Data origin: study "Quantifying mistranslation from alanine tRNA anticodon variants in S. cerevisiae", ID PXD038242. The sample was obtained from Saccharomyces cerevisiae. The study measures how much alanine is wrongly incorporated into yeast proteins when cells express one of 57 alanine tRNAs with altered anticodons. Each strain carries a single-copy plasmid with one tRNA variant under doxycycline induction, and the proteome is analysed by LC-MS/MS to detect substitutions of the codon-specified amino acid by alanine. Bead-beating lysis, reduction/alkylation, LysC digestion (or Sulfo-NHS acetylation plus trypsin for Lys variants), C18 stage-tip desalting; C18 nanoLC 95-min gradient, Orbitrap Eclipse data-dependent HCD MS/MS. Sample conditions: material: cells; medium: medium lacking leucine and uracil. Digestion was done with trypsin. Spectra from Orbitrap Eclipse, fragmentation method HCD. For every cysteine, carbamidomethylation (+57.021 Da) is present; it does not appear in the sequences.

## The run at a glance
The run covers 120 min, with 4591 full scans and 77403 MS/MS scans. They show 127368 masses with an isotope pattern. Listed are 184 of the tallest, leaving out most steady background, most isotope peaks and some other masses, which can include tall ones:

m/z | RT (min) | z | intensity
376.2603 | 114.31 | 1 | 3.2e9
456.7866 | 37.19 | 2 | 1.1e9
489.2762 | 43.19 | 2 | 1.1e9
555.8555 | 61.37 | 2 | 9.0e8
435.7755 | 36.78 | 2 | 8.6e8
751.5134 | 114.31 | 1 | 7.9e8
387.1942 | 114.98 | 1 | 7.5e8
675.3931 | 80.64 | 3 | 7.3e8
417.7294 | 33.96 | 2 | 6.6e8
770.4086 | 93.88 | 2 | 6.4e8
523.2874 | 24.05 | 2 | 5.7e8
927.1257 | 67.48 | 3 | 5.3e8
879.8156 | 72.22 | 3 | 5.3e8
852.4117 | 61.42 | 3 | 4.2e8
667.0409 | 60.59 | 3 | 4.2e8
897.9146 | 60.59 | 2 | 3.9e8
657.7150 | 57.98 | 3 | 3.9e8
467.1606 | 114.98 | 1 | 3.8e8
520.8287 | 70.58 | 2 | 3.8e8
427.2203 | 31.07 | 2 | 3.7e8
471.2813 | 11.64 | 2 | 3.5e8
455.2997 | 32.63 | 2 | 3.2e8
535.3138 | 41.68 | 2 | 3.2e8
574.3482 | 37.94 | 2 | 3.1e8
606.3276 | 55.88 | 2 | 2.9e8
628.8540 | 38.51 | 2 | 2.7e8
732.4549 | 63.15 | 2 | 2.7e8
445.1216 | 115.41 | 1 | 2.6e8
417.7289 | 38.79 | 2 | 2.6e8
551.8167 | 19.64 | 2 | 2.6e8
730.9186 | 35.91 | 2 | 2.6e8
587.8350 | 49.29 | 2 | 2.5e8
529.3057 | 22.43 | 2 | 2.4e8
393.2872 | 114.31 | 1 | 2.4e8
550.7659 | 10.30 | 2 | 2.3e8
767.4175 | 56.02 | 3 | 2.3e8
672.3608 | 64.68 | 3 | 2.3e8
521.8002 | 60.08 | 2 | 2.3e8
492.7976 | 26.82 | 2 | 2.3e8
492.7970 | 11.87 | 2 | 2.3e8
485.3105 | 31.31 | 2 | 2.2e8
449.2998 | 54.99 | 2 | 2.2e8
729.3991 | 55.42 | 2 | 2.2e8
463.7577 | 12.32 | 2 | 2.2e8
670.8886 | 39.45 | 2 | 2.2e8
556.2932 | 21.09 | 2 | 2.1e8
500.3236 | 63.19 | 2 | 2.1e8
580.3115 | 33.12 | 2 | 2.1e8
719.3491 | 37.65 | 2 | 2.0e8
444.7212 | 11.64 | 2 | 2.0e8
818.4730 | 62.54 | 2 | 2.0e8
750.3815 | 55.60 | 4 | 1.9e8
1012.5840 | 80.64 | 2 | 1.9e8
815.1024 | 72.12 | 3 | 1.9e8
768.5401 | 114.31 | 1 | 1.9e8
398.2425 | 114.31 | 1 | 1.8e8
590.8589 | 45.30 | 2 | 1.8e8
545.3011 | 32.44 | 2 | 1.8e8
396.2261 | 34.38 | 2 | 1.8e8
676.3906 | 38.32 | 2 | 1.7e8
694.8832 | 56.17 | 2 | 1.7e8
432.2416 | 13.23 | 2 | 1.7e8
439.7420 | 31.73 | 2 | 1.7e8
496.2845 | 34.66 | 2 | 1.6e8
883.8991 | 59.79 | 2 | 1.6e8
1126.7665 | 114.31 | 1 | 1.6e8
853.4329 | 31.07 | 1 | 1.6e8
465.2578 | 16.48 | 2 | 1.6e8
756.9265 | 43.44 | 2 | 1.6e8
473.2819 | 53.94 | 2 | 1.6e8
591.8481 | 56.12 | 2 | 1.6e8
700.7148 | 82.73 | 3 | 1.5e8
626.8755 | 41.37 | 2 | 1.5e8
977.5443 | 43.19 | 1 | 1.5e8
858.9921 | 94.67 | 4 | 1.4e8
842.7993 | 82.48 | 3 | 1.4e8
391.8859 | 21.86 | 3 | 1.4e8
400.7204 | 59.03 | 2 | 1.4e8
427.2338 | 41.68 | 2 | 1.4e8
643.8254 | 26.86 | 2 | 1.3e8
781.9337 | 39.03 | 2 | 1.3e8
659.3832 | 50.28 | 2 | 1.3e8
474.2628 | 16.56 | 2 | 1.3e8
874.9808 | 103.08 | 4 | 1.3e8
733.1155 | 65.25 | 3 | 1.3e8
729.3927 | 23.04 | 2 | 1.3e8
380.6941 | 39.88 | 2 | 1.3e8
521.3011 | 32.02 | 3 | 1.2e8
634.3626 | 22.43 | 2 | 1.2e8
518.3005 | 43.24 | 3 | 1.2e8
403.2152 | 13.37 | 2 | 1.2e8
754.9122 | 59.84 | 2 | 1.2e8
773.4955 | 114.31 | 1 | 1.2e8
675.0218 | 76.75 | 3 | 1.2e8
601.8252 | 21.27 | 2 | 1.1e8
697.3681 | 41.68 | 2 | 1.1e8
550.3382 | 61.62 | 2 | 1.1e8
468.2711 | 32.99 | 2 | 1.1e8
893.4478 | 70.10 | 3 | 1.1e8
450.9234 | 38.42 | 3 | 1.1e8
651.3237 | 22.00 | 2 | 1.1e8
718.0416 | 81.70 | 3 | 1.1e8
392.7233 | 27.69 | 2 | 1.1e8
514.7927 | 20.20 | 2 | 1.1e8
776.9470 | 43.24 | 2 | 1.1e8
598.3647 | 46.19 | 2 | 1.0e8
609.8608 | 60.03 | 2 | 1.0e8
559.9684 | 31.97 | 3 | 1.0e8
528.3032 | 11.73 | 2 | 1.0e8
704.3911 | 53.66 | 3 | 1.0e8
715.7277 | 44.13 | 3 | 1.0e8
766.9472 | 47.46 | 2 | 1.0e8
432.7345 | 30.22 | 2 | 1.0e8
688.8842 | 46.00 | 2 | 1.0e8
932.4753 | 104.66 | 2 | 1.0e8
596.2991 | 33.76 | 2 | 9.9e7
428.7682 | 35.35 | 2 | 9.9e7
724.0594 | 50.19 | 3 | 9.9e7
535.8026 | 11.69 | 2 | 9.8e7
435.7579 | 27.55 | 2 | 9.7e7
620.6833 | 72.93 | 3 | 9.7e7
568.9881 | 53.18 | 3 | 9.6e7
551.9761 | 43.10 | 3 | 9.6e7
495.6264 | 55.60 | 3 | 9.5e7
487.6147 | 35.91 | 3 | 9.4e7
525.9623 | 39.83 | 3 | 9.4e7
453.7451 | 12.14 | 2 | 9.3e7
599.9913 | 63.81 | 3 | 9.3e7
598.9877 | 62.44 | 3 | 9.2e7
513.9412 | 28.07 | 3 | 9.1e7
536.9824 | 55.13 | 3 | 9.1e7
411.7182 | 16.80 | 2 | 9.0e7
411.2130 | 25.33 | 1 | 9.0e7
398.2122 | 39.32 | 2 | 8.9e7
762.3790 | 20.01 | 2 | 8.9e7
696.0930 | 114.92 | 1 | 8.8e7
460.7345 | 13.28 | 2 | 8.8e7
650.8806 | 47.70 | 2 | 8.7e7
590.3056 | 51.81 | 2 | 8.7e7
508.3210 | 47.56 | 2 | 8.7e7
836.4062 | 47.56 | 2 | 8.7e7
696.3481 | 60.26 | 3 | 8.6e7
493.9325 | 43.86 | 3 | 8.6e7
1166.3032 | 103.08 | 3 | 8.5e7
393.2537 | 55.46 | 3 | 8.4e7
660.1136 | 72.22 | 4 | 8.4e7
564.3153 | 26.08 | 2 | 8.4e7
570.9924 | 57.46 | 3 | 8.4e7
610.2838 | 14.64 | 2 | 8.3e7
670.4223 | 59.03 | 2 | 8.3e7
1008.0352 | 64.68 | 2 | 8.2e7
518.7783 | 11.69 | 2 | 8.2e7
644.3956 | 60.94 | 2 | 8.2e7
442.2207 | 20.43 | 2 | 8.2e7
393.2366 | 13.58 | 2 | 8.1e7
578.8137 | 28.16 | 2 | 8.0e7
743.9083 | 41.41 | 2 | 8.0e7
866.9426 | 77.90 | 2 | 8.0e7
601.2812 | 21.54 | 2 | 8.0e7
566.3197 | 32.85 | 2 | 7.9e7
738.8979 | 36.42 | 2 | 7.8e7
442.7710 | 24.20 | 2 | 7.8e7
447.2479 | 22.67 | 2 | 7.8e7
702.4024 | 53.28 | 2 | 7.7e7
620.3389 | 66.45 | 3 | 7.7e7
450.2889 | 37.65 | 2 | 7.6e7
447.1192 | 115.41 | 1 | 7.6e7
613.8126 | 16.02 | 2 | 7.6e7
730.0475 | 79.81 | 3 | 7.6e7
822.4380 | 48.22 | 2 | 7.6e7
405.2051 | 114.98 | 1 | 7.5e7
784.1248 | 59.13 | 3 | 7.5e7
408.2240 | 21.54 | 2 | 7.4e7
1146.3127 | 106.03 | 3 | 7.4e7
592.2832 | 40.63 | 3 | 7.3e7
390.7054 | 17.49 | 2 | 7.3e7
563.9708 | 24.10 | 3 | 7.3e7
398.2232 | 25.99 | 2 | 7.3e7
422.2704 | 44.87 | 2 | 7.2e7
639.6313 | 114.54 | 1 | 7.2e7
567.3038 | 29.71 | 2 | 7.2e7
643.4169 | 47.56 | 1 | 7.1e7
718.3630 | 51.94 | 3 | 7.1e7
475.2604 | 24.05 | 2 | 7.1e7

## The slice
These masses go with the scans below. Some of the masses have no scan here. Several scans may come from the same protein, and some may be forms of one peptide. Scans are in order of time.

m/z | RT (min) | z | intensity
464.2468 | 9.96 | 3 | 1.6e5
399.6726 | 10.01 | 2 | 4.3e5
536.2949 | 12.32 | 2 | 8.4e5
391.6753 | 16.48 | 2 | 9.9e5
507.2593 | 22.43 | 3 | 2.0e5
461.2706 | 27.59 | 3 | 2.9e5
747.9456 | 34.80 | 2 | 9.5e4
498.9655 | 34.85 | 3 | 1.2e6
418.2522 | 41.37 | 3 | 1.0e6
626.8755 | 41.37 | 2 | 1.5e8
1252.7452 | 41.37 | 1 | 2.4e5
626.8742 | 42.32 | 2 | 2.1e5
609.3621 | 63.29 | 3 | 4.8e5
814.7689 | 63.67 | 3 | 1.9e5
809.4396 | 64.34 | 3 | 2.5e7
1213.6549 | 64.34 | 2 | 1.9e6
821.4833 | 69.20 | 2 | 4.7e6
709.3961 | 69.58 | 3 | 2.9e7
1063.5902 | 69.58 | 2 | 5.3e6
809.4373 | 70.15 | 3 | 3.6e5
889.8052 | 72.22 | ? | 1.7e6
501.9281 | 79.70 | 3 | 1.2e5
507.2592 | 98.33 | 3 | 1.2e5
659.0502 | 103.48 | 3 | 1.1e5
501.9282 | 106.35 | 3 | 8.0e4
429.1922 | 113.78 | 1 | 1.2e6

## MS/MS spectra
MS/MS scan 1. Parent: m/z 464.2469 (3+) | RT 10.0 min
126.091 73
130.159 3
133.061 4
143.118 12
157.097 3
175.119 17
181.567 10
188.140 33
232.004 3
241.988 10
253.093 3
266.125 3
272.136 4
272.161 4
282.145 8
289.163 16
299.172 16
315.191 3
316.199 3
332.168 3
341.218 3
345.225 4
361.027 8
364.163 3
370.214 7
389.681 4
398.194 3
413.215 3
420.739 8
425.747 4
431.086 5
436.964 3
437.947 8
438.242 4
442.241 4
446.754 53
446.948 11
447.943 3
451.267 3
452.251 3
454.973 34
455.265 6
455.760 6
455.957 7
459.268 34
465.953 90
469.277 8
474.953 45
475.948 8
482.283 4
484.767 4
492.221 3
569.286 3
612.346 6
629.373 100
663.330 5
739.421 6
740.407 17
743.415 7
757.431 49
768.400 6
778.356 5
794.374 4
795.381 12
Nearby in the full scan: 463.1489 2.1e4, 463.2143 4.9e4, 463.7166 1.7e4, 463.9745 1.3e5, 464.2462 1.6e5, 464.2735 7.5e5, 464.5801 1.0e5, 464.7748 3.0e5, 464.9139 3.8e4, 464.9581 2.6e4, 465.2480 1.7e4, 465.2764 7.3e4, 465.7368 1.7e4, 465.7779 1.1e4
Peptide call: no reliable match

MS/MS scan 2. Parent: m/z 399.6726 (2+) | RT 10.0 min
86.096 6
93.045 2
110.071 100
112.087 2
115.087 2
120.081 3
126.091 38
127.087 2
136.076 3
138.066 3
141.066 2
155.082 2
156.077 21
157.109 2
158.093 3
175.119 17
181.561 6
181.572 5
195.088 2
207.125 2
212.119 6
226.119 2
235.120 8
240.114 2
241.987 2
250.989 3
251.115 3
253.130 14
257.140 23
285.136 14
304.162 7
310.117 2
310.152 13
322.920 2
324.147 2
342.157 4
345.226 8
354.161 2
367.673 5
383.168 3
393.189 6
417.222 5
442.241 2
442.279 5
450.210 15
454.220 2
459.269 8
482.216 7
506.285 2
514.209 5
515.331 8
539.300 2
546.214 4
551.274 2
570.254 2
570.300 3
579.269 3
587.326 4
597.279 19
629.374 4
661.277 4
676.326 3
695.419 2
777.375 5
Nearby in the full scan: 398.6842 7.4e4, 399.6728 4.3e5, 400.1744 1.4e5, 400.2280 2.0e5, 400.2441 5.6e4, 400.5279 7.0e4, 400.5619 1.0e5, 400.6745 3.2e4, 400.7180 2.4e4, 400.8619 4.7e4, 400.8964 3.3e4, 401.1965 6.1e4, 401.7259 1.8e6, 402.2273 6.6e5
Peptide call: HFGM[Oxidation]GPH
ID confidence: 0.99
Ion assignments: imm. H = 110.071; imm. F = 120.081; int. GP-28 = 127.087; y1-18 = 138.066; int. GP = 155.082; y1 = 156.077; y2-18 = 235.120; y2 = 253.130; a2 = 257.140; b2 = 285.136; y3 = 310.152; b3-18 = 324.147; b3 = 342.157; p-64^2 = 367.673; y4-64 = 393.189; y5-64 = 450.210; b5-64 = 482.216; y5 = 514.209; b5 = 546.214; b6-64 = 579.269; y6-64 = 597.279; y6 = 661.277

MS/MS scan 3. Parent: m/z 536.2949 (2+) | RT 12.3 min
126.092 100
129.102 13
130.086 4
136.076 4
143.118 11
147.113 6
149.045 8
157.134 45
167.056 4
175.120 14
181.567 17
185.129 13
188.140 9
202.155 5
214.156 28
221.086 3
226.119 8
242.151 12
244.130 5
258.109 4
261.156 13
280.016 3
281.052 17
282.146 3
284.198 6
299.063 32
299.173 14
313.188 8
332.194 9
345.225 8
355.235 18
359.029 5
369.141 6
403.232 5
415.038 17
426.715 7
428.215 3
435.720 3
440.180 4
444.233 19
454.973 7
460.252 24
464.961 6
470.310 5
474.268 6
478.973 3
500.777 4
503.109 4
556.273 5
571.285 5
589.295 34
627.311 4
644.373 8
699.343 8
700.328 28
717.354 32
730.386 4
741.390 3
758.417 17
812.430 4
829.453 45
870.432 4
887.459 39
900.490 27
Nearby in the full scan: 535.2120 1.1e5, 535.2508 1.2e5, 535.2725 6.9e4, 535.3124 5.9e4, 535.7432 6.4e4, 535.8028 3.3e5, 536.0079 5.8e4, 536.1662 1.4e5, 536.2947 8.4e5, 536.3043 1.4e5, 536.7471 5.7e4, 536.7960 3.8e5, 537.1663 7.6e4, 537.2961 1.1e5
Peptide call: ALK[Acetyl]QEGAANK
ID confidence: 0.99
Ion assignments: imm. K(ac)-17 = 126.092; y1-18 = 129.102; y1-17 = 130.086; imm. K(ac) = 143.118; y1 = 147.113; a2 = 157.134; b2 = 185.129; y2-17 = 244.130; int. EGA = 258.109; y2 = 261.156; y3 = 332.194; b3 = 355.235; y4 = 403.232; int. K[Acetyl]QE = 428.215; y8-17^2 = 435.720; y8^2 = 444.233; y5 = 460.252; y9^2 = 500.777; y6-18 = 571.285; y6 = 589.295; y7-18 = 699.343; y7-17 = 700.328; y7 = 717.354; y8-17 = 870.432; y8 = 887.459

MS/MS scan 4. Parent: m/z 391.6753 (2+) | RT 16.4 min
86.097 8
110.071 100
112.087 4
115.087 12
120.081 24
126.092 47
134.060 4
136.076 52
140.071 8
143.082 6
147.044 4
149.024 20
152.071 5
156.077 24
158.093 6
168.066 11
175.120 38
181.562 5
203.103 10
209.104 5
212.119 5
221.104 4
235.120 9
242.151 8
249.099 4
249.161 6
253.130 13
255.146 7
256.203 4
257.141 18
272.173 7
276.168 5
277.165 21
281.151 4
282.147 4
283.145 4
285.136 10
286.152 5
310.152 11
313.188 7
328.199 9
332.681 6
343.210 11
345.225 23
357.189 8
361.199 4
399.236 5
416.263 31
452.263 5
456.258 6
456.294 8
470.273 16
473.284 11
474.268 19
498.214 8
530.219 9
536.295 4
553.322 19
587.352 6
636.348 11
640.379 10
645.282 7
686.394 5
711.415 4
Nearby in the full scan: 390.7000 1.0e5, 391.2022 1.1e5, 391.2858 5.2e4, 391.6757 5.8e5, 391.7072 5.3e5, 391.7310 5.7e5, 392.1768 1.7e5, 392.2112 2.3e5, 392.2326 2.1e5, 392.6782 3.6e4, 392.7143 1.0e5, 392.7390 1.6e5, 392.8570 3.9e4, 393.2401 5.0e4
Compared with scan 2, the neutral mass is about 15.99 Da lighter. Recurring here: scan 2's b2, y1, y2 and y3. Moved by the same mass: scan 2's b5 to 530.219, y5 to 498.214, y6 to 645.282.
Peptide call: HFGMGPH
ID confidence: 0.60
Lower-ranked matches: other, 0.40
Ion assignments: imm. H = 110.071; imm. F = 120.081; y1 = 156.077; y2-18 = 235.120; y2 = 253.130; a2 = 257.141; b2 = 285.136; y3 = 310.152; y5 = 498.214; b5 = 530.219; y6 = 645.282

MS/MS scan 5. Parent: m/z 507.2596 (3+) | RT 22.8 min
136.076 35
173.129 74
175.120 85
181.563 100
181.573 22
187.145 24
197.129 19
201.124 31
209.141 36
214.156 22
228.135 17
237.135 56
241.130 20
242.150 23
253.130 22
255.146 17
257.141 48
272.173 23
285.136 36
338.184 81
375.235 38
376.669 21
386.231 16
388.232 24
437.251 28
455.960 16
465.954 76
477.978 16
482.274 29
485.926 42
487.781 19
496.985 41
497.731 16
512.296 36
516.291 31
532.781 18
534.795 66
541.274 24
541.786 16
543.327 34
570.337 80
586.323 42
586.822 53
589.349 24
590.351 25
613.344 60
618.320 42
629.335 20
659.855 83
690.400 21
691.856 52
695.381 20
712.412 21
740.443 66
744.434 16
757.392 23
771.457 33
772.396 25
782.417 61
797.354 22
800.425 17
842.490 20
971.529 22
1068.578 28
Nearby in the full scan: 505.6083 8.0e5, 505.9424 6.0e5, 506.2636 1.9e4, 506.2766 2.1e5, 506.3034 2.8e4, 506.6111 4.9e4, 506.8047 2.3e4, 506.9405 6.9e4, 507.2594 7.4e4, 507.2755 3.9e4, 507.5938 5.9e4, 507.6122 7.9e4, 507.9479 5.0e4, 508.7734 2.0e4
Peptide call: HFGM[Oxidation]GPHK[Acetyl]GK[Acetyl]APR
ID confidence: 0.90
Ion assignments: y1 = 175.120; y2-17 = 255.146; a2 = 257.141; y2 = 272.173; b2 = 285.136; p-64^3 = 485.926; y8^2 = 487.781; y9^2 = 516.291; y5 = 570.337; y11-64^2 = 586.323; y11-64^2 isotope = 586.822; y11^2 = 618.320; y12-64^2 = 659.855; y12^2 = 691.856; y6 = 740.443

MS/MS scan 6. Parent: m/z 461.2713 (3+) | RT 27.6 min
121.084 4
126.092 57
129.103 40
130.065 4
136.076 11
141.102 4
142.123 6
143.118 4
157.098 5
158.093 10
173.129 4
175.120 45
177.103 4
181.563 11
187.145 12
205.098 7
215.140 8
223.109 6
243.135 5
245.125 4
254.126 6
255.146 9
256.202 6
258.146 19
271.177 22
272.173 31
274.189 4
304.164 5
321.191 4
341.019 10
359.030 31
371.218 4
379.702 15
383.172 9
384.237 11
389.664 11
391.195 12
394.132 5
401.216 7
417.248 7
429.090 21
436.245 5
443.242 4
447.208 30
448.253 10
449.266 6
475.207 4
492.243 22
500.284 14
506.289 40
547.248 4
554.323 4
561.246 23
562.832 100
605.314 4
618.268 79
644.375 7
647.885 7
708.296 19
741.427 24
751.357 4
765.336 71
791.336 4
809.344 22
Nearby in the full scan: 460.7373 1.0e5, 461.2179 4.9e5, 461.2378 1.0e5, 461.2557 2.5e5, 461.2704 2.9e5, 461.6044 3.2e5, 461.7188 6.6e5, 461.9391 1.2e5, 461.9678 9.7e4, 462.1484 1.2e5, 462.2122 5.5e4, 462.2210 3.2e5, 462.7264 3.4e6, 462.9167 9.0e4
Peptide call: SK[Acetyl]INRPPVSVSR
ID confidence: 0.99
Ion assignments: imm. K(ac)-17 = 126.092; imm. K(ac) = 143.118; y1-17 = 158.093; y1 = 175.120; y2-17 = 245.125; b2 = 258.146; b5^2 = 321.191; y7^2 = 371.218; int. INR = 384.237; y4 = 448.253; y8^2 = 449.266; y9^2 = 506.289; y10-17^2 = 554.323; y10^2 = 562.832; y6 = 644.375; y11^2 = 647.885; y7 = 741.427

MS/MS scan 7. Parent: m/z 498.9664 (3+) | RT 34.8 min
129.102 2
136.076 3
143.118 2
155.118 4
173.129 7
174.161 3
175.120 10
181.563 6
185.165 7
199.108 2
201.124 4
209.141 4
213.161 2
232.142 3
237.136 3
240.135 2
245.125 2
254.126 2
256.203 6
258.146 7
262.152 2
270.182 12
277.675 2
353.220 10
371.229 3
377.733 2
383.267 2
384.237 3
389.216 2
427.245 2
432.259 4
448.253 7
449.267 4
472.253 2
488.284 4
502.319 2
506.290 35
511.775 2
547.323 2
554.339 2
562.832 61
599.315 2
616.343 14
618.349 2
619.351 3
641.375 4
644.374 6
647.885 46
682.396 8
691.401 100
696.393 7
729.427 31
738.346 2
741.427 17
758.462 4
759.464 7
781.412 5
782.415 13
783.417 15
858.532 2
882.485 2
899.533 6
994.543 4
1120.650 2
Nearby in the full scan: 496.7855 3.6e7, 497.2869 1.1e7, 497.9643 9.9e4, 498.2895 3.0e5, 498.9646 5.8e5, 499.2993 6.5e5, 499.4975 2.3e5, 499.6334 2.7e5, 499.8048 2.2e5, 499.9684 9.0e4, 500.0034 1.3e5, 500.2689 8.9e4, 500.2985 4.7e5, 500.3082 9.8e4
Relative to scan 6, this peptide measures about 113.09 Da heavier. The peaks in common include scan 6's y1, y4, y6, y7, y8^2, y9^2, y10^2 and y11^2. Moved by the same mass, divided by the ion's charge: scan 6's b2 to 371.229 (b3 here), b5^2 to 377.733 (b6^2 here).
Peptide call: LSK[Acetyl]INRPPVSVSR
ID confidence: 0.99
Ion assignments: imm. K(ac) = 143.118; a2 = 173.129; y1 = 175.120; b2 = 201.124; int. SK[Acetyl]-18 = 240.135; y2-17 = 245.125; int. SK[Acetyl] = 258.146; y2 = 262.152; b3-18 = 353.220; b3 = 371.229; b6^2 = 377.733; int. INR = 384.237; y11^3 = 432.259; y4 = 448.253; y8^2 = 449.267; y9^2 = 506.290; y5 = 547.323; int. K[Acetyl]INR = 554.339; y10^2 = 562.832; y6 = 644.374; y11^2 = 647.885; y12-18^2 = 682.396; y12^2 = 691.401; y7 = 741.427; y9-17 = 994.543

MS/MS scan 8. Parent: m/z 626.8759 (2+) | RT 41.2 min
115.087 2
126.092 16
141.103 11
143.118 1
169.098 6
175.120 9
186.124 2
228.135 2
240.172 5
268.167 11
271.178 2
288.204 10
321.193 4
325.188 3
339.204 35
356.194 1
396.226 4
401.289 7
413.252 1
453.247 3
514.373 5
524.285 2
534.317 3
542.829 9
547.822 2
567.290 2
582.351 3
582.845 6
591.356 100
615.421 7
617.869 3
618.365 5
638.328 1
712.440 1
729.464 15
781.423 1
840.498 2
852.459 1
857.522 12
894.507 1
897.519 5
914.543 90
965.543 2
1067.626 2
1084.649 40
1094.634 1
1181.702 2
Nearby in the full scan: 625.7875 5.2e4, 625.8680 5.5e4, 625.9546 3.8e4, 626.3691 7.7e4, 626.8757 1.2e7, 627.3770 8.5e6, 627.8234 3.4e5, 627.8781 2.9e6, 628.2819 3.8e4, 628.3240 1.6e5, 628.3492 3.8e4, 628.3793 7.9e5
Peptide call: APK[Acetyl]GQNTLILR
ID confidence: 0.99
Ion assignments: imm. K(ac)-17 = 126.092; a2 = 141.103; imm. K(ac) = 143.118; b2 = 169.098; y1 = 175.120; int. K[Acetyl]G = 228.135; int. PK[Acetyl]-28 = 240.172; int. PK[Acetyl] = 268.167; y2-17 = 271.178; y2 = 288.204; b3-18 = 321.193; int. PK[Acetyl]G = 325.188; b3 = 339.204; int. K[Acetyl]GQ = 356.194; b4 = 396.226; y3 = 401.289; int. PK[Acetyl]GQ = 453.247; y4 = 514.373; b5 = 524.285; y9-17^2 = 534.317; y9^2 = 542.829; int. PK[Acetyl]GQN = 567.290; y10-18^2 = 582.351; y10-17^2 = 582.845; y10^2 = 591.356; y5 = 615.421; p-18^2 = 617.869; p-17^2 = 618.365; b6 = 638.328; y6-17 = 712.440; y6 = 729.464; y7-17 = 840.498; b8 = 852.459; y7 = 857.522; y8-17 = 897.519; y8 = 914.543; b9 = 965.543; y9-17 = 1067.626; y9 = 1084.649; y10 = 1181.702

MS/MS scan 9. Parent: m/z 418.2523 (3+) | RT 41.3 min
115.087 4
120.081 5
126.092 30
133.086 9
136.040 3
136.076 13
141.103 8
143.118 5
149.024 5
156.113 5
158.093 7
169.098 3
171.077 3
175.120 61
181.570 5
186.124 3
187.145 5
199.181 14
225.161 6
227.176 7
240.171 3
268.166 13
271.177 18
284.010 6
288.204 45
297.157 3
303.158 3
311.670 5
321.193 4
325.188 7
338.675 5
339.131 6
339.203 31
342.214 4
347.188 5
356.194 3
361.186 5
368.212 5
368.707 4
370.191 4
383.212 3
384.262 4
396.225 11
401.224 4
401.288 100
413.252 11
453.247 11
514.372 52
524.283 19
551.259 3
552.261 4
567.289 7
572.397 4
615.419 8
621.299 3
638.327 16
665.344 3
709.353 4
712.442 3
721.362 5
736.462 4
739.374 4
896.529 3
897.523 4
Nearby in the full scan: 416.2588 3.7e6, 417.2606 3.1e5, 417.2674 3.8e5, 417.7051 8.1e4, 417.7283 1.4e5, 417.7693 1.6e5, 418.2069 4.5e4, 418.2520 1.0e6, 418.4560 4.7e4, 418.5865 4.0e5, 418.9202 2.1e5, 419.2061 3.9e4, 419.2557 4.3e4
The same neutral mass as scan 8, in a different charge state and at about the same time. The peaks in common include scan 8's b4, b5, b6, y1, y2, y3, y4 and y5.
Peptide call: APK[Acetyl]GQNTLILR
ID confidence: 0.60
Lower-ranked matches: [Acetyl]-APKGQNTLILR, 0.35
Ion assignments under the best match: imm. K(ac)-17 = 126.092; a2 = 141.103; imm. K(ac) = 143.118; y1-17 = 158.093; b2 = 169.098; y1 = 175.120; int. LI-28 = 199.181; int. LI = 227.176; int. PK[Acetyl]-28 = 240.171; int. PK[Acetyl] = 268.166; y2-17 = 271.177; y2 = 288.204; b3-18 = 321.193; int. PK[Acetyl]G = 325.188; b3 = 339.203; int. K[Acetyl]GQ = 356.194; b7-18^2 = 361.186; b7^2 = 370.191; y3-17 = 384.262; b4 = 396.225; y3 = 401.288; int. PK[Acetyl]GQ = 453.247; y4 = 514.372; b5 = 524.283; int. PK[Acetyl]GQN = 567.289; y5 = 615.419; b6-17 = 621.299; b6 = 638.327; y6-17 = 712.442; b7-18 = 721.362; b7 = 739.374; y8-18 = 896.529; y8-17 = 897.523

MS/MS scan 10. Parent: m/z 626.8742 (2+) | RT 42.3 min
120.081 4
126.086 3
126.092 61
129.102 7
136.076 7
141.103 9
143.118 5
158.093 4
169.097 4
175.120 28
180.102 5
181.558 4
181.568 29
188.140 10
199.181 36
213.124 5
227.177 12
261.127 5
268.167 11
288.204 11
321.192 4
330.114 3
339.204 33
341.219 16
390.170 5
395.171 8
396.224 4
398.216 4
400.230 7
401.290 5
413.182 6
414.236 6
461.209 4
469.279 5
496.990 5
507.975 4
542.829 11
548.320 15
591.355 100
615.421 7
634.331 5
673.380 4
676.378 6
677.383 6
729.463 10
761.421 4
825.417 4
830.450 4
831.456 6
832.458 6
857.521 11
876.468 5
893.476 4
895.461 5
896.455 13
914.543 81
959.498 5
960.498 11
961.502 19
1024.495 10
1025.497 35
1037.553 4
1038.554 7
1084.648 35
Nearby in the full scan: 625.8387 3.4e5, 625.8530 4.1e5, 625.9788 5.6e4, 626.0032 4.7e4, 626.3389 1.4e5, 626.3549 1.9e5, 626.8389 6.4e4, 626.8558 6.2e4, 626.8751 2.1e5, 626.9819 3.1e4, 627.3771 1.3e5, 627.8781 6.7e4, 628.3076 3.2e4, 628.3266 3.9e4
The same precursor as scan 8. Recurring here: scan 8's y3, y5, y6, y7, y8, y9, y9^2 and y10^2.
Peptide call: APK[Acetyl]GQNTLILR
ID confidence: 0.99
Ion assignments: imm. K(ac)-17 = 126.092; a2 = 141.103; imm. K(ac) = 143.118; y1-17 = 158.093; b2 = 169.097; y1 = 175.120; int. LI-28 = 199.181; int. LI = 227.177; int. PK[Acetyl] = 268.167; y2 = 288.204; b3-18 = 321.192; b3 = 339.204; b4 = 396.224; y3 = 401.290; y9^2 = 542.829; y10^2 = 591.355; y5 = 615.421; y6 = 729.463; y7 = 857.521; y8 = 914.543; y9 = 1084.648

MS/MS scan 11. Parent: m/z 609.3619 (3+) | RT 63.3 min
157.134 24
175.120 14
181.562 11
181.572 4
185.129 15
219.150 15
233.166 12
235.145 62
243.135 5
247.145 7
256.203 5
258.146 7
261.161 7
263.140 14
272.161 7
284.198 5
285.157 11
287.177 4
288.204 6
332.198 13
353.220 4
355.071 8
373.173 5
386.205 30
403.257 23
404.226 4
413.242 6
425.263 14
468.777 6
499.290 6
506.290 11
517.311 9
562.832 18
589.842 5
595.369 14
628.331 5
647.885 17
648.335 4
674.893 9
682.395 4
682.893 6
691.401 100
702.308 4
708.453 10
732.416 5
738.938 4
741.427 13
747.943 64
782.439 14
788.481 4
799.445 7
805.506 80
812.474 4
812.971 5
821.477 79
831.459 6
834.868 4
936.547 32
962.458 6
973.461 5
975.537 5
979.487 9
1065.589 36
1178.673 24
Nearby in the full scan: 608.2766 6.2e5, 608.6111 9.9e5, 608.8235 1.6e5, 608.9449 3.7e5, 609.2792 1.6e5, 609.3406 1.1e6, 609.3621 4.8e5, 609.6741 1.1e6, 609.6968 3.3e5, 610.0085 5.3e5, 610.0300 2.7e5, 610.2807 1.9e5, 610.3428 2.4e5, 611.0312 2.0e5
Against scan 7, this peptide measures about 331.19 Da heavier. Recurring here: scan 7's y1, y7, y9^2, y10^2, y11^2 and y12^2.
Peptide call: ALFLSK[Acetyl]INRPPVSVSR
ID confidence: 0.99
Ion assignments: a2 = 157.134; y1 = 175.120; b2 = 185.129; b3 = 332.198; y9^2 = 506.290; y10^2 = 562.832; y11^2 = 647.885; y12-18^2 = 682.395; y12-17^2 = 682.893; y12^2 = 691.401; y13-18^2 = 738.938; y7 = 741.427; y13^2 = 747.943; y14-18^2 = 812.474; y14-17^2 = 812.971; y14^2 = 821.477

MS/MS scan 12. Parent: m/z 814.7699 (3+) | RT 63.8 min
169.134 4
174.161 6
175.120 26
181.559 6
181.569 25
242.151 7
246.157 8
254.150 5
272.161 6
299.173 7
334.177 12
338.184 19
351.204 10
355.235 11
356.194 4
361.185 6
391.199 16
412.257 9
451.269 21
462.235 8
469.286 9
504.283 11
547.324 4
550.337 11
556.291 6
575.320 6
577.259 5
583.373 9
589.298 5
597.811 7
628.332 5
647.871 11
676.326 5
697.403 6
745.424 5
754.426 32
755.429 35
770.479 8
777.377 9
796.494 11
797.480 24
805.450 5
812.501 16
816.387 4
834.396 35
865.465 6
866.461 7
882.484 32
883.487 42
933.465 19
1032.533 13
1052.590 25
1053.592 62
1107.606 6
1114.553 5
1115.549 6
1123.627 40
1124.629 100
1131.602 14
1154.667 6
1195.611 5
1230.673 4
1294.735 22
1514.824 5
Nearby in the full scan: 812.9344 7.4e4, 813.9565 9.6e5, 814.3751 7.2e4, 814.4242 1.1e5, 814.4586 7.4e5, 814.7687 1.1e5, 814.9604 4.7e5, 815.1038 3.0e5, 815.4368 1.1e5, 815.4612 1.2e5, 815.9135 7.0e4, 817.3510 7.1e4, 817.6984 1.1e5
Peptide call: ALKQEGAANK[Succinyl]TVVVVGTVTDDAR
ID confidence: 0.70
Lower-ranked matches: ALK[Succinyl]QEGAANKTVVVVGTVTDDAR, 0.15; other, 0.15
Ion assignments under the best match: y1 = 175.120; y2 = 246.157; int. VVVG = 355.235; y3 = 361.185; b10^2 = 556.291; y5 = 577.259; b11-18^2 = 597.811; y6 = 676.326; y7 = 777.377; y8-18 = 816.387; y8 = 834.396; y9 = 933.465; y10 = 1032.533; y11 = 1131.602; y12 = 1230.673

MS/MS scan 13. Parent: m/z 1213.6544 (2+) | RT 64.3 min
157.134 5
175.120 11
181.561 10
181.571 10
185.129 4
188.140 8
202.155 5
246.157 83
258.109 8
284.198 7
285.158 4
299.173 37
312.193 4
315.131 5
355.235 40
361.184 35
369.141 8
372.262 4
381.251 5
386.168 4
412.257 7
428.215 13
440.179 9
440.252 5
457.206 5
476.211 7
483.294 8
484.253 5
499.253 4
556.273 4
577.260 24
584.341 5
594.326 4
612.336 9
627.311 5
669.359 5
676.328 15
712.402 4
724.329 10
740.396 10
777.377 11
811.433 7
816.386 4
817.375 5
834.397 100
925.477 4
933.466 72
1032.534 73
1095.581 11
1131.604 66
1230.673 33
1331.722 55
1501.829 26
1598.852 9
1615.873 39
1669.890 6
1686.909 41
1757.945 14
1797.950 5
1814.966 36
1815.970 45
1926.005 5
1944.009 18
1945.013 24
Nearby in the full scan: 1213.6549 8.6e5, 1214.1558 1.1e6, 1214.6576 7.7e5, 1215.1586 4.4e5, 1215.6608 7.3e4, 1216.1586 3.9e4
Against scan 3, this peptide measures about 1354.72 Da heavier. The peaks in common include scan 3's b2 and b3. Shifted by that mass: scan 3's y1 to 1501.829 (y14 here), y2 to 1615.873 (y15 here), y3 to 1686.909 (y16 here), y4 to 1757.945 (y17 here), y5 to 1814.966 (y18 here).
Peptide call: ALK[Acetyl]QEGAANK[Acetyl]TVVVVGTVTDDAR
ID confidence: 0.90
Ion assignments: a2 = 157.134; y1 = 175.120; b2 = 185.129; y2 = 246.157; int. QE = 258.109; int. LK[Acetyl] = 284.198; int. NK[Acetyl] = 285.158; int. K[Acetyl]Q = 299.173; int. QEG = 315.131; b3 = 355.235; y3 = 361.184; int. QEGA = 386.168; int. LK[Acetyl]Q = 412.257; int. K[Acetyl]QE = 428.215; y4 = 476.211; b4 = 483.294; y5 = 577.260; a5 = 584.341; b5-18 = 594.326; b5 = 612.336; b6 = 669.359; y6 = 676.328; a7 = 712.402; b7 = 740.396; y7 = 777.377; b8 = 811.433; y8-18 = 816.386; y8-17 = 817.375; y8 = 834.397; b9 = 925.477; y9 = 933.466; y10 = 1032.534; b10 = 1095.581; y11 = 1131.604; y12 = 1230.673; y13 = 1331.722; y14 = 1501.829; y15-17 = 1598.852; y15 = 1615.873; y16-17 = 1669.890; y16 = 1686.909; y17 = 1757.945; y18-17 = 1797.950; y18 = 1814.966; y18 isotope = 1815.970; y19-18 = 1926.005; y19 = 1944.009; y19 isotope = 1945.013

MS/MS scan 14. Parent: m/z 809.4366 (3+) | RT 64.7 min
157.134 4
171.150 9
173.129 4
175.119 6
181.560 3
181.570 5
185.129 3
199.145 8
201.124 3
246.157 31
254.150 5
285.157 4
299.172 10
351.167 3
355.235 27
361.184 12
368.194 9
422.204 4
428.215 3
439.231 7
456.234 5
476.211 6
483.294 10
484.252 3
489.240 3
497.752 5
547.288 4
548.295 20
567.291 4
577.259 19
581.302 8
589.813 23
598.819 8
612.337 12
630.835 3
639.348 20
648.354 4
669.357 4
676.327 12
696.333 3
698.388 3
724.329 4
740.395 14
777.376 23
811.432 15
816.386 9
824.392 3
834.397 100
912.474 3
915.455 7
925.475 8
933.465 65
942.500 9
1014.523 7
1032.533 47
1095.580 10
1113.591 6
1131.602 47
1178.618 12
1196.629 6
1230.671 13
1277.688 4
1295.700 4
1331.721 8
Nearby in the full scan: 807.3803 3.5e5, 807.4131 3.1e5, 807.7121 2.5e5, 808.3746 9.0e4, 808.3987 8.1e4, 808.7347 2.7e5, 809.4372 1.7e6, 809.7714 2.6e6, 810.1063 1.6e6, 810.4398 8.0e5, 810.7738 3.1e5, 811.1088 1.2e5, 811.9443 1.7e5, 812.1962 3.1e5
The same neutral mass as scan 13, in a different charge state and at about the same time. The peaks in common include scan 13's y6, y7, y8, y9, y10, y11, y12 and y13.
Peptide call: ALK[Acetyl]QEGAANK[Acetyl]TVVVVGTVTDDAR
ID confidence: 0.85
Lower-ranked matches: other, 0.15
Ion assignments: a2 = 157.134; int. VV-28 = 171.150; int. TV-28 = 173.129; y1 = 175.119; b2 = 185.129; int. VV = 199.145; int. TV = 201.124; y2 = 246.157; int. NK[Acetyl] = 285.157; int. K[Acetyl]Q = 299.172; b3 = 355.235; y3 = 361.184; int. K[Acetyl]QE = 428.215; y4 = 476.211; b4 = 483.294; b10^2 = 548.295; y5 = 577.259; b11-18^2 = 589.813; b11^2 = 598.819; b5 = 612.337; b12-18^2 = 639.348; b12^2 = 648.354; b6 = 669.357; y6 = 676.327; b7 = 740.395; y7 = 777.376; b8 = 811.432; y8-18 = 816.386; y8 = 834.397; y9-18 = 915.455; b9 = 925.475; y9 = 933.465; y10-18 = 1014.523; y10 = 1032.533; b10 = 1095.580; y11-18 = 1113.591; y11 = 1131.602; b11-18 = 1178.618; b11 = 1196.629; y12 = 1230.671; b12-18 = 1277.688; b12 = 1295.700; y13 = 1331.721

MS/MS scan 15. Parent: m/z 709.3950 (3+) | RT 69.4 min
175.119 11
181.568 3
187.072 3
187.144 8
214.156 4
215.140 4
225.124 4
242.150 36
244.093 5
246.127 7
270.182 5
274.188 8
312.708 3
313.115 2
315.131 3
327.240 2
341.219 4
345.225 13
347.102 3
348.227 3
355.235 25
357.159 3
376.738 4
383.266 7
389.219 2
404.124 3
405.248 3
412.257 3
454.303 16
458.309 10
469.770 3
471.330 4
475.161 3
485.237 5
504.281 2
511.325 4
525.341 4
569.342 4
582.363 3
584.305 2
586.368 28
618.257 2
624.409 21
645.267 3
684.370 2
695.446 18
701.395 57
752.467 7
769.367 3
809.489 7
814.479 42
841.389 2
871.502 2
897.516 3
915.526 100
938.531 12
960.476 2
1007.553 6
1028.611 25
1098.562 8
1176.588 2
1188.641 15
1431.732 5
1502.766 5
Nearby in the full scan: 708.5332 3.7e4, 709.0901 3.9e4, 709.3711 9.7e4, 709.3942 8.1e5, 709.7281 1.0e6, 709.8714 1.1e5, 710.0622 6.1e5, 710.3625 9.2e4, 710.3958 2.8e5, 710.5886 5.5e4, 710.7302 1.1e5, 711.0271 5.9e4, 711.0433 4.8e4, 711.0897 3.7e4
Peptide call: AK[Acetyl]IVK[Acetyl]AGGECITLDQLAVR
ID confidence: 0.65
Lower-ranked matches: [Acetyl]-AKIVK[Acetyl]AGGECITLDQLAVR, 0.20; other, 0.15
Ion assignments under the best match: y1 = 175.119; int. GE = 187.072; int. IT-28 = 187.144; a2 = 214.156; int. IT = 215.140; b2-17 = 225.124; b2 = 242.150; int. DQ = 244.093; int. VK[Acetyl] = 270.182; y2 = 274.188; b5^2 = 312.708; int. AGGE = 315.131; a3 = 327.240; int. VK[Acetyl]A = 341.219; y3 = 345.225; int. GEC = 347.102; b6^2 = 348.227; b3 = 355.235; b7^2 = 376.738; int. K[Acetyl]IV = 383.266; int. GGEC = 404.124; b8^2 = 405.248; int. QLAV = 412.257; b4 = 454.303; y4 = 458.309; b9^2 = 469.770; y5-17 = 569.342; y5 = 586.368; b5 = 624.409; y6-17 = 684.370; b6 = 695.446; y6 = 701.395; b7 = 752.467; b8 = 809.489; y7 = 814.479; y8-18 = 897.516; y8 = 915.526; b9 = 938.531; y9 = 1028.611; b10 = 1098.562; y10 = 1188.641; y13 = 1431.732; y14 = 1502.766

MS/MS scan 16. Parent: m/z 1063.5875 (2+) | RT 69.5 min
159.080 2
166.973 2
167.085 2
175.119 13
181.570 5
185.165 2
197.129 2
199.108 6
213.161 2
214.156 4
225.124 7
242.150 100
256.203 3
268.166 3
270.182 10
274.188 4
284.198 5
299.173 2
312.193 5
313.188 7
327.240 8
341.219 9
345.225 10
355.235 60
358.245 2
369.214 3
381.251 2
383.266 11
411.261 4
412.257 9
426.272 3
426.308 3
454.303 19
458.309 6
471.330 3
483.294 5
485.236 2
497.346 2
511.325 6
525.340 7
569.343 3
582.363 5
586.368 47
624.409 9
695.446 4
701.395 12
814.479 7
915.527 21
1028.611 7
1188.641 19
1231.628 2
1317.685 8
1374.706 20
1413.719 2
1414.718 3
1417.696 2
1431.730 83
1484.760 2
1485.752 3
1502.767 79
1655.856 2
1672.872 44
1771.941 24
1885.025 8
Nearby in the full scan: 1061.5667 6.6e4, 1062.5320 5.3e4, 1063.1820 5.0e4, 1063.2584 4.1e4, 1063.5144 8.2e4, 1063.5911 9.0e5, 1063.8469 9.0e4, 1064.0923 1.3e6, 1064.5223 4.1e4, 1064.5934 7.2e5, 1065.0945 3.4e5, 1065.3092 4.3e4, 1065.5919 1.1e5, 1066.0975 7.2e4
Peptide call: AK[Acetyl]IVK[Acetyl]AGGECITLDQLAVR
ID confidence: 0.90
Ion assignments: y1 = 175.119; int. IV-28 = 185.165; int. IV = 213.161; a2 = 214.156; b2-17 = 225.124; b2 = 242.150; int. K[Acetyl]I-28 = 256.203; int. VK[Acetyl] = 270.182; y2 = 274.188; int. K[Acetyl]I = 284.198; int. K[Acetyl]AG = 299.173; int. QLA = 313.188; a3 = 327.240; int. VK[Acetyl]A = 341.219; y3 = 345.225; b3 = 355.235; int. K[Acetyl]IV = 383.266; int. QLAV = 412.257; a4 = 426.308; b4 = 454.303; y4 = 458.309; y5-17 = 569.343; y5 = 586.368; b5 = 624.409; b6 = 695.446; y6 = 701.395; y7 = 814.479; y8 = 915.527; y9 = 1028.611; y10 = 1188.641; y11 = 1317.685; y12 = 1374.706; y13-18 = 1413.719; y13-18 isotope = 1414.718; y13 = 1431.730; y14-18 = 1484.760; y14-17 = 1485.752; y14 = 1502.767; y15-17 = 1655.856; y15 = 1672.872; y16 = 1771.941; y17 = 1885.025

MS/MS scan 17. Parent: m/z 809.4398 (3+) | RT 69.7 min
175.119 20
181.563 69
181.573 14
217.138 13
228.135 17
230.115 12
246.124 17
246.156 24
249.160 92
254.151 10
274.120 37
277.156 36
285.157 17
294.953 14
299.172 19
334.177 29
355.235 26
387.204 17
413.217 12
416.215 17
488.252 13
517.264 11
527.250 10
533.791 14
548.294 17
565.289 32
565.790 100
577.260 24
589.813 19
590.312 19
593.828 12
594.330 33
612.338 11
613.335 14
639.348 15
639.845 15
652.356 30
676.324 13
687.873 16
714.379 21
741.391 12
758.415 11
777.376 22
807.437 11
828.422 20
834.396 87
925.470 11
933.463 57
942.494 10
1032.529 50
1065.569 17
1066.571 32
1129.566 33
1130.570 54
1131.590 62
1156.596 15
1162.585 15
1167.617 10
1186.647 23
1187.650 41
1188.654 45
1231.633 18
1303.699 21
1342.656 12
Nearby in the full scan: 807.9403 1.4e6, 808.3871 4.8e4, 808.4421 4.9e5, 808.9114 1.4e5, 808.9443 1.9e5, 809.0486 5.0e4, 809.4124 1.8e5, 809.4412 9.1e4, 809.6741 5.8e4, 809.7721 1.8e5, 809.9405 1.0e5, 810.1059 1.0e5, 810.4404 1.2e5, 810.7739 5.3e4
The same neutral mass as scan 13, at another charge, but 5 min later. Recurring here: that scan's y1, y2, y5, y6, y7, y8, y9 and y10.
Peptide call: ALK[Acetyl]QEGAANK[Acetyl]TVVVVGTVTDDAR
ID confidence: 0.90
Ion assignments: y1 = 175.119; y2 = 246.156; b3 = 355.235; b10^2 = 548.294; y5 = 577.260; b11-18^2 = 589.813; b11-18^2 isotope = 590.312; b5-18 = 594.330; b5 = 612.338; b12-18^2 = 639.348; b12-17^2 = 639.845; y6 = 676.324; y7 = 777.376; y8 = 834.396; b9 = 925.470; y9 = 933.463; y10 = 1032.529

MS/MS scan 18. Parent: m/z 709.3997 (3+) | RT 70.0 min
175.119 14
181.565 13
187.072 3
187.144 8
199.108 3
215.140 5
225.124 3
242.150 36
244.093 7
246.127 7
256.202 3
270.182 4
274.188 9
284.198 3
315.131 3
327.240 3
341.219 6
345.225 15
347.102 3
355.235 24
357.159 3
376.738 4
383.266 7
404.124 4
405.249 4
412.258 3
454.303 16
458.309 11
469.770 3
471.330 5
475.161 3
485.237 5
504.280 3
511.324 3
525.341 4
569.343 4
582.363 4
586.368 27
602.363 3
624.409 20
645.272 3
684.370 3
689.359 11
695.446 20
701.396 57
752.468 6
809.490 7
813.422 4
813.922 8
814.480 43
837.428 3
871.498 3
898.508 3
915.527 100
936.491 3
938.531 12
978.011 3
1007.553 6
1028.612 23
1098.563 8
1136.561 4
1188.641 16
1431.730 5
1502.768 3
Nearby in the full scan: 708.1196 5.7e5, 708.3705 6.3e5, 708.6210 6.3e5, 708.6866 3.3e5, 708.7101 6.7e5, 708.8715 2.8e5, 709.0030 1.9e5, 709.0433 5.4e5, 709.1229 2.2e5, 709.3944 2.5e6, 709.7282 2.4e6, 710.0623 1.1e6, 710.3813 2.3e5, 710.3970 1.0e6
Same neutral mass as scan 16, in a different charge state. The peaks in common include that scan's y5, y6, y7, y8, y9, y10, y13 and y14.
Peptide call: AK[Acetyl]IVK[Acetyl]AGGECITLDQLAVR
ID confidence: 0.70
Lower-ranked matches: [Acetyl]-AKIVK[Acetyl]AGGECITLDQLAVR, 0.15; other, 0.15
Ion assignments under the best match: y1 = 175.119; int. GE = 187.072; int. IT-28 = 187.144; int. IT = 215.140; b2-17 = 225.124; b2 = 242.150; int. DQ = 244.093; int. K[Acetyl]I-28 = 256.202; int. VK[Acetyl] = 270.182; y2 = 274.188; int. K[Acetyl]I = 284.198; int. AGGE = 315.131; a3 = 327.240; int. VK[Acetyl]A = 341.219; y3 = 345.225; int. GEC = 347.102; b3 = 355.235; b7^2 = 376.738; int. K[Acetyl]IV = 383.266; int. GGEC = 404.124; b8^2 = 405.249; int. QLAV = 412.258; b4 = 454.303; y4 = 458.309; b9^2 = 469.770; y5-17 = 569.343; y5 = 586.368; b5 = 624.409; y6-17 = 684.370; b6 = 695.446; y6 = 701.396; b7 = 752.468; b8 = 809.490; y7 = 814.480; y8-17 = 898.508; y8 = 915.527; b9 = 938.531; y9 = 1028.612; b10 = 1098.563; y10 = 1188.641; y13 = 1431.730; y14 = 1502.768

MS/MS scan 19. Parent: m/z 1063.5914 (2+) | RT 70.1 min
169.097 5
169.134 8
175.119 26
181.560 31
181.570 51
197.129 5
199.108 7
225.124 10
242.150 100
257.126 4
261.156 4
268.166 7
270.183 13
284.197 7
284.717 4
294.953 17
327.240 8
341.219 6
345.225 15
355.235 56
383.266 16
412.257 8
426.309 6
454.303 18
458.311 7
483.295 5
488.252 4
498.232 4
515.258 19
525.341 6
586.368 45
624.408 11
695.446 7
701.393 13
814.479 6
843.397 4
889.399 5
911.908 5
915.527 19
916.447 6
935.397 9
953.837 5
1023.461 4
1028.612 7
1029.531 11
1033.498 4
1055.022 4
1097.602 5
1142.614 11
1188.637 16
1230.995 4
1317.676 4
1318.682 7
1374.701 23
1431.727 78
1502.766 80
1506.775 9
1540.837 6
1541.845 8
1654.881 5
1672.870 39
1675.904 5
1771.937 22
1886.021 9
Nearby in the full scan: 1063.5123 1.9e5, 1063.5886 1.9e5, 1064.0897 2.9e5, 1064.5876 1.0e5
Same precursor as scan 16. Shared peaks include that scan's y9, y10, y11, y12, y13, y14, y15 and y16.
Peptide call: AK[Acetyl]IVK[Acetyl]AGGECITLDQLAVR
ID confidence: 0.90
Ion assignments: y1 = 175.119; b2-17 = 225.124; b2 = 242.150; int. VK[Acetyl] = 270.183; int. K[Acetyl]I = 284.197; a3 = 327.240; int. VK[Acetyl]A = 341.219; y3 = 345.225; b3 = 355.235; int. K[Acetyl]IV = 383.266; int. QLAV = 412.257; a4 = 426.309; b4 = 454.303; y4 = 458.311; int. CITL = 488.252; y5 = 586.368; b5 = 624.408; b6 = 695.446; y6 = 701.393; y7 = 814.479; y8 = 915.527; y9 = 1028.612; y10 = 1188.637; y11 = 1317.676; y12 = 1374.701; y13 = 1431.727; y14 = 1502.766; y15 = 1672.870; y16 = 1771.937

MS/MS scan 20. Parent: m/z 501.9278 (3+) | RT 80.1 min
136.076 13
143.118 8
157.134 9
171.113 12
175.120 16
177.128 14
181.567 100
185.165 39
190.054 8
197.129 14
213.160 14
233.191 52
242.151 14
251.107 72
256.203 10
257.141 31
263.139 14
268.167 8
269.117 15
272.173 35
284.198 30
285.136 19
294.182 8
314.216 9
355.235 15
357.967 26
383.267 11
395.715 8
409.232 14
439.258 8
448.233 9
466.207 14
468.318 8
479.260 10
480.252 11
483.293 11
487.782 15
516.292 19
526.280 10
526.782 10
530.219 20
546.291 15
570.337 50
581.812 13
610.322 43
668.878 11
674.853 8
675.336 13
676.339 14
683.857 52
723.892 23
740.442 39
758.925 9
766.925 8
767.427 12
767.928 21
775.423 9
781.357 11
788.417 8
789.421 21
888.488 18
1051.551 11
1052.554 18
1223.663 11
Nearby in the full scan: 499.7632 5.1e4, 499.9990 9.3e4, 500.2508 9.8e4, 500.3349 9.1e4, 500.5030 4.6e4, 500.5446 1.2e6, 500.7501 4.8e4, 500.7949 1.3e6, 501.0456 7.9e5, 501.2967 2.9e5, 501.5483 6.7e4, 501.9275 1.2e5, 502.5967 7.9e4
Against scan 5, the neutral mass is about 16.00 Da lighter. Shared peaks include that scan's b2, y1, y2, y5, y6, y8^2 and y9^2. Shifted by that mass, divided by the ion's charge: that scan's y11^2 to 610.322, y12^2 to 683.857.
Peptide call: HFGMGPHK[Acetyl]GK[Acetyl]APR
ID confidence: 0.90
Ion assignments: imm. K(ac) = 143.118; y1 = 175.120; a2 = 257.141; y2 = 272.173; b2 = 285.136; y7^2 = 439.258; y8^2 = 487.782; y9^2 = 516.292; b5 = 530.219; y5 = 570.337; y10^2 = 581.812; y11^2 = 610.322; y12^2 = 683.857; y6 = 740.442

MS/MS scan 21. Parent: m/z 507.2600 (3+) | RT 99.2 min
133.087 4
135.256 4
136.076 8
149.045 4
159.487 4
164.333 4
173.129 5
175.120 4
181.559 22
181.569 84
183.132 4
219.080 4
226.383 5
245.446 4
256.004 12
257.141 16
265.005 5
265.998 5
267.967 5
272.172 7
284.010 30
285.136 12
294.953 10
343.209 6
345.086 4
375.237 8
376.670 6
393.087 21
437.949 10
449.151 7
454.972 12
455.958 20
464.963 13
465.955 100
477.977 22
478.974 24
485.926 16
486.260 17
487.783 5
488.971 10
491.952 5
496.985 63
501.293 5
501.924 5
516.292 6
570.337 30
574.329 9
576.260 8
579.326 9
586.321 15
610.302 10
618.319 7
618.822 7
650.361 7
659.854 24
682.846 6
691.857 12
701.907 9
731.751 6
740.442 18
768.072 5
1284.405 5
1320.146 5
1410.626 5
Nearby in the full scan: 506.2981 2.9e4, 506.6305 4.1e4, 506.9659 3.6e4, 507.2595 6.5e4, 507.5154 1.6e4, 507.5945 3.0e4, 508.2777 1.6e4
Peptide call: HFGM[Oxidation]GPHK[Acetyl]GK[Acetyl]APR
ID confidence: 0.40
Lower-ranked matches: other, 0.60
Ion assignments: y1 = 175.120; a2 = 257.141; y2 = 272.172; b2 = 285.136; y3 = 343.209; p-64^3 = 485.926; p-64^3 isotope = 486.260; y8^2 = 487.783; y9^2 = 516.292; y5 = 570.337; y11-64^2 = 586.321; y11^2 = 618.319; y11^2 isotope = 618.822; y12-64^2 = 659.854; y12^2 = 691.857; y6 = 740.442

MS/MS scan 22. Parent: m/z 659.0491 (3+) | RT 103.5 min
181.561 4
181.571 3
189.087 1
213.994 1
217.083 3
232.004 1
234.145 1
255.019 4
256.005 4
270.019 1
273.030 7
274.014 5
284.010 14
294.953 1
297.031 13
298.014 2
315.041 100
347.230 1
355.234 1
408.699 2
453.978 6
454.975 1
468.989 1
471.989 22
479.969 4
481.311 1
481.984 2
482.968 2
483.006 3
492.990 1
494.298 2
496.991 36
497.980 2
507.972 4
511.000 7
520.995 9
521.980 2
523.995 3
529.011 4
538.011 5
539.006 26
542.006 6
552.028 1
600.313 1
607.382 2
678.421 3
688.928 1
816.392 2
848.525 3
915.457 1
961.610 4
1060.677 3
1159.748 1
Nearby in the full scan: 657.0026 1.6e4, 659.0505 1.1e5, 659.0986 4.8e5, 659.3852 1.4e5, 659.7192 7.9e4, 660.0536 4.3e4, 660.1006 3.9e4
Peptide call: TDAPFNK[Acetyl]VVLK[Acetyl]ALFLSK
ID confidence: 0.40
Lower-ranked matches: other, 0.60
Ion assignments: a2 = 189.087; b2 = 217.083; y2 = 234.145; y3 = 347.230; b7^2 = 408.699; y8^2 = 481.311; y4 = 494.298; y5 = 607.382; y6 = 678.421; b7 = 816.392; y7 = 848.525; b8 = 915.457; y8 = 961.610; y9 = 1060.677; y10 = 1159.748

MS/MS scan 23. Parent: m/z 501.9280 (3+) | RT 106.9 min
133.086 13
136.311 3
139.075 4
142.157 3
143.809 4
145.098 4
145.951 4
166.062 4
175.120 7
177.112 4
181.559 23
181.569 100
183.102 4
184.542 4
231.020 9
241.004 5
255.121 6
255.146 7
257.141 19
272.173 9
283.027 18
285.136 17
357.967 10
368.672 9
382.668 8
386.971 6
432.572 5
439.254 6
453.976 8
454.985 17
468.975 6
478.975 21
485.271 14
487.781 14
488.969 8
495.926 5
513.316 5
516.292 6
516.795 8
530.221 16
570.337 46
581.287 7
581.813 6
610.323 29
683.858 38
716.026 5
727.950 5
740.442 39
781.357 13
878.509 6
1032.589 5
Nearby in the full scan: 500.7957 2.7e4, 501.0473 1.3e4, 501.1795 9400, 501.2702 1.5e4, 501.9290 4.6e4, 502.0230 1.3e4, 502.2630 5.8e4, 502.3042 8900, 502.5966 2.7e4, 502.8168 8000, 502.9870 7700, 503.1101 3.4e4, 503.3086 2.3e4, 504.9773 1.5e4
Same precursor as scan 20, but 27 min later. Shared peaks include that scan's y5, y6, y7^2, y8^2, y9^2, y10^2, y11^2 and y12^2.
Peptide call: HFGMGPHK[Acetyl]GK[Acetyl]APR
ID confidence: 0.90
Ion assignments: y1 = 175.120; y2-17 = 255.146; a2 = 257.141; y2 = 272.173; b2 = 285.136; b7^2 = 382.668; y7^2 = 439.254; y8^2 = 487.781; p-18^3 = 495.926; y4 = 513.316; y9^2 = 516.292; b5 = 530.221; y5 = 570.337; b10^2 = 581.287; y10^2 = 581.813; y11^2 = 610.323; y12^2 = 683.858; y6 = 740.442

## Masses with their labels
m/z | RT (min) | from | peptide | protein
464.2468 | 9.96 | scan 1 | unknown | -
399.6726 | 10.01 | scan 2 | HFGM[Oxidation]GPH | RPL18B
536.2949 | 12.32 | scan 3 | ALK[Acetyl]QEGAANK | RPL18B
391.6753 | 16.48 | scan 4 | HFGMGPH (uncertain) | RPL18B, if the peptide is right
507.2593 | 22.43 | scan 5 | HFGM[Oxidation]GPHK[Acetyl]GK[Acetyl]APR | RPL18B
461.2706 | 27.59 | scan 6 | SK[Acetyl]INRPPVSVSR | RPL18B
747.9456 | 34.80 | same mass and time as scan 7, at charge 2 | LSK[Acetyl]INRPPVSVSR | RPL18B
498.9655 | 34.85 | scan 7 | LSK[Acetyl]INRPPVSVSR | RPL18B
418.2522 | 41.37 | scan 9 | APK[Acetyl]GQNTLILR (site uncertain) | RPL18B
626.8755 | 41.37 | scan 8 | APK[Acetyl]GQNTLILR | RPL18B
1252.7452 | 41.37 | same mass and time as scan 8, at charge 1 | APK[Acetyl]GQNTLILR | RPL18B
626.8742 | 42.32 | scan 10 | APK[Acetyl]GQNTLILR | RPL18B
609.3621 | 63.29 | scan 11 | ALFLSK[Acetyl]INRPPVSVSR | RPL18B
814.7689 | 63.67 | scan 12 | ALKQEGAANK[Succinyl]TVVVVGTVTDDAR (site uncertain) | RPL18B
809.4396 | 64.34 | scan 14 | ALK[Acetyl]QEGAANK[Acetyl]TVVVVGTVTDDAR | RPL18B
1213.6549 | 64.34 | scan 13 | ALK[Acetyl]QEGAANK[Acetyl]TVVVVGTVTDDAR | RPL18B
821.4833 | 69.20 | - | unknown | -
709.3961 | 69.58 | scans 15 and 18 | AK[Acetyl]IVK[Acetyl]AGGECITLDQLAVR (site uncertain) | RPL18B
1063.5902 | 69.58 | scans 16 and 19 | AK[Acetyl]IVK[Acetyl]AGGECITLDQLAVR | RPL18B
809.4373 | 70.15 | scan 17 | ALK[Acetyl]QEGAANK[Acetyl]TVVVVGTVTDDAR | RPL18B
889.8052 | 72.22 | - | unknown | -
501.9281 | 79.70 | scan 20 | HFGMGPHK[Acetyl]GK[Acetyl]APR | RPL18B
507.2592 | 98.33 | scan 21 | HFGM[Oxidation]GPHK[Acetyl]GK[Acetyl]APR (only a guess) | RPL18B, if the peptide is right
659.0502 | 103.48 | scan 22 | TDAPFNK[Acetyl]VVLK[Acetyl]ALFLSK (only a guess) | RPL18B, if the peptide is right
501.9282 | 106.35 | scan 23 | HFGMGPHK[Acetyl]GK[Acetyl]APR | RPL18B
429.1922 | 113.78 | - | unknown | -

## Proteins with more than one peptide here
- Scans 2, 3, 5, 6, 7, 8, 9, 10, 11, 12, 13, 14, 16, 17, 18, 19, 20 and 23: 9 peptides of Large ribosomal subunit protein eL18B (RPL18B, P0CX50). These scans cover residues 51-66, 70-92, 112-141 and 152-164 of its 186 residues. Scans 4, 15, 21 and 22 may belong here too.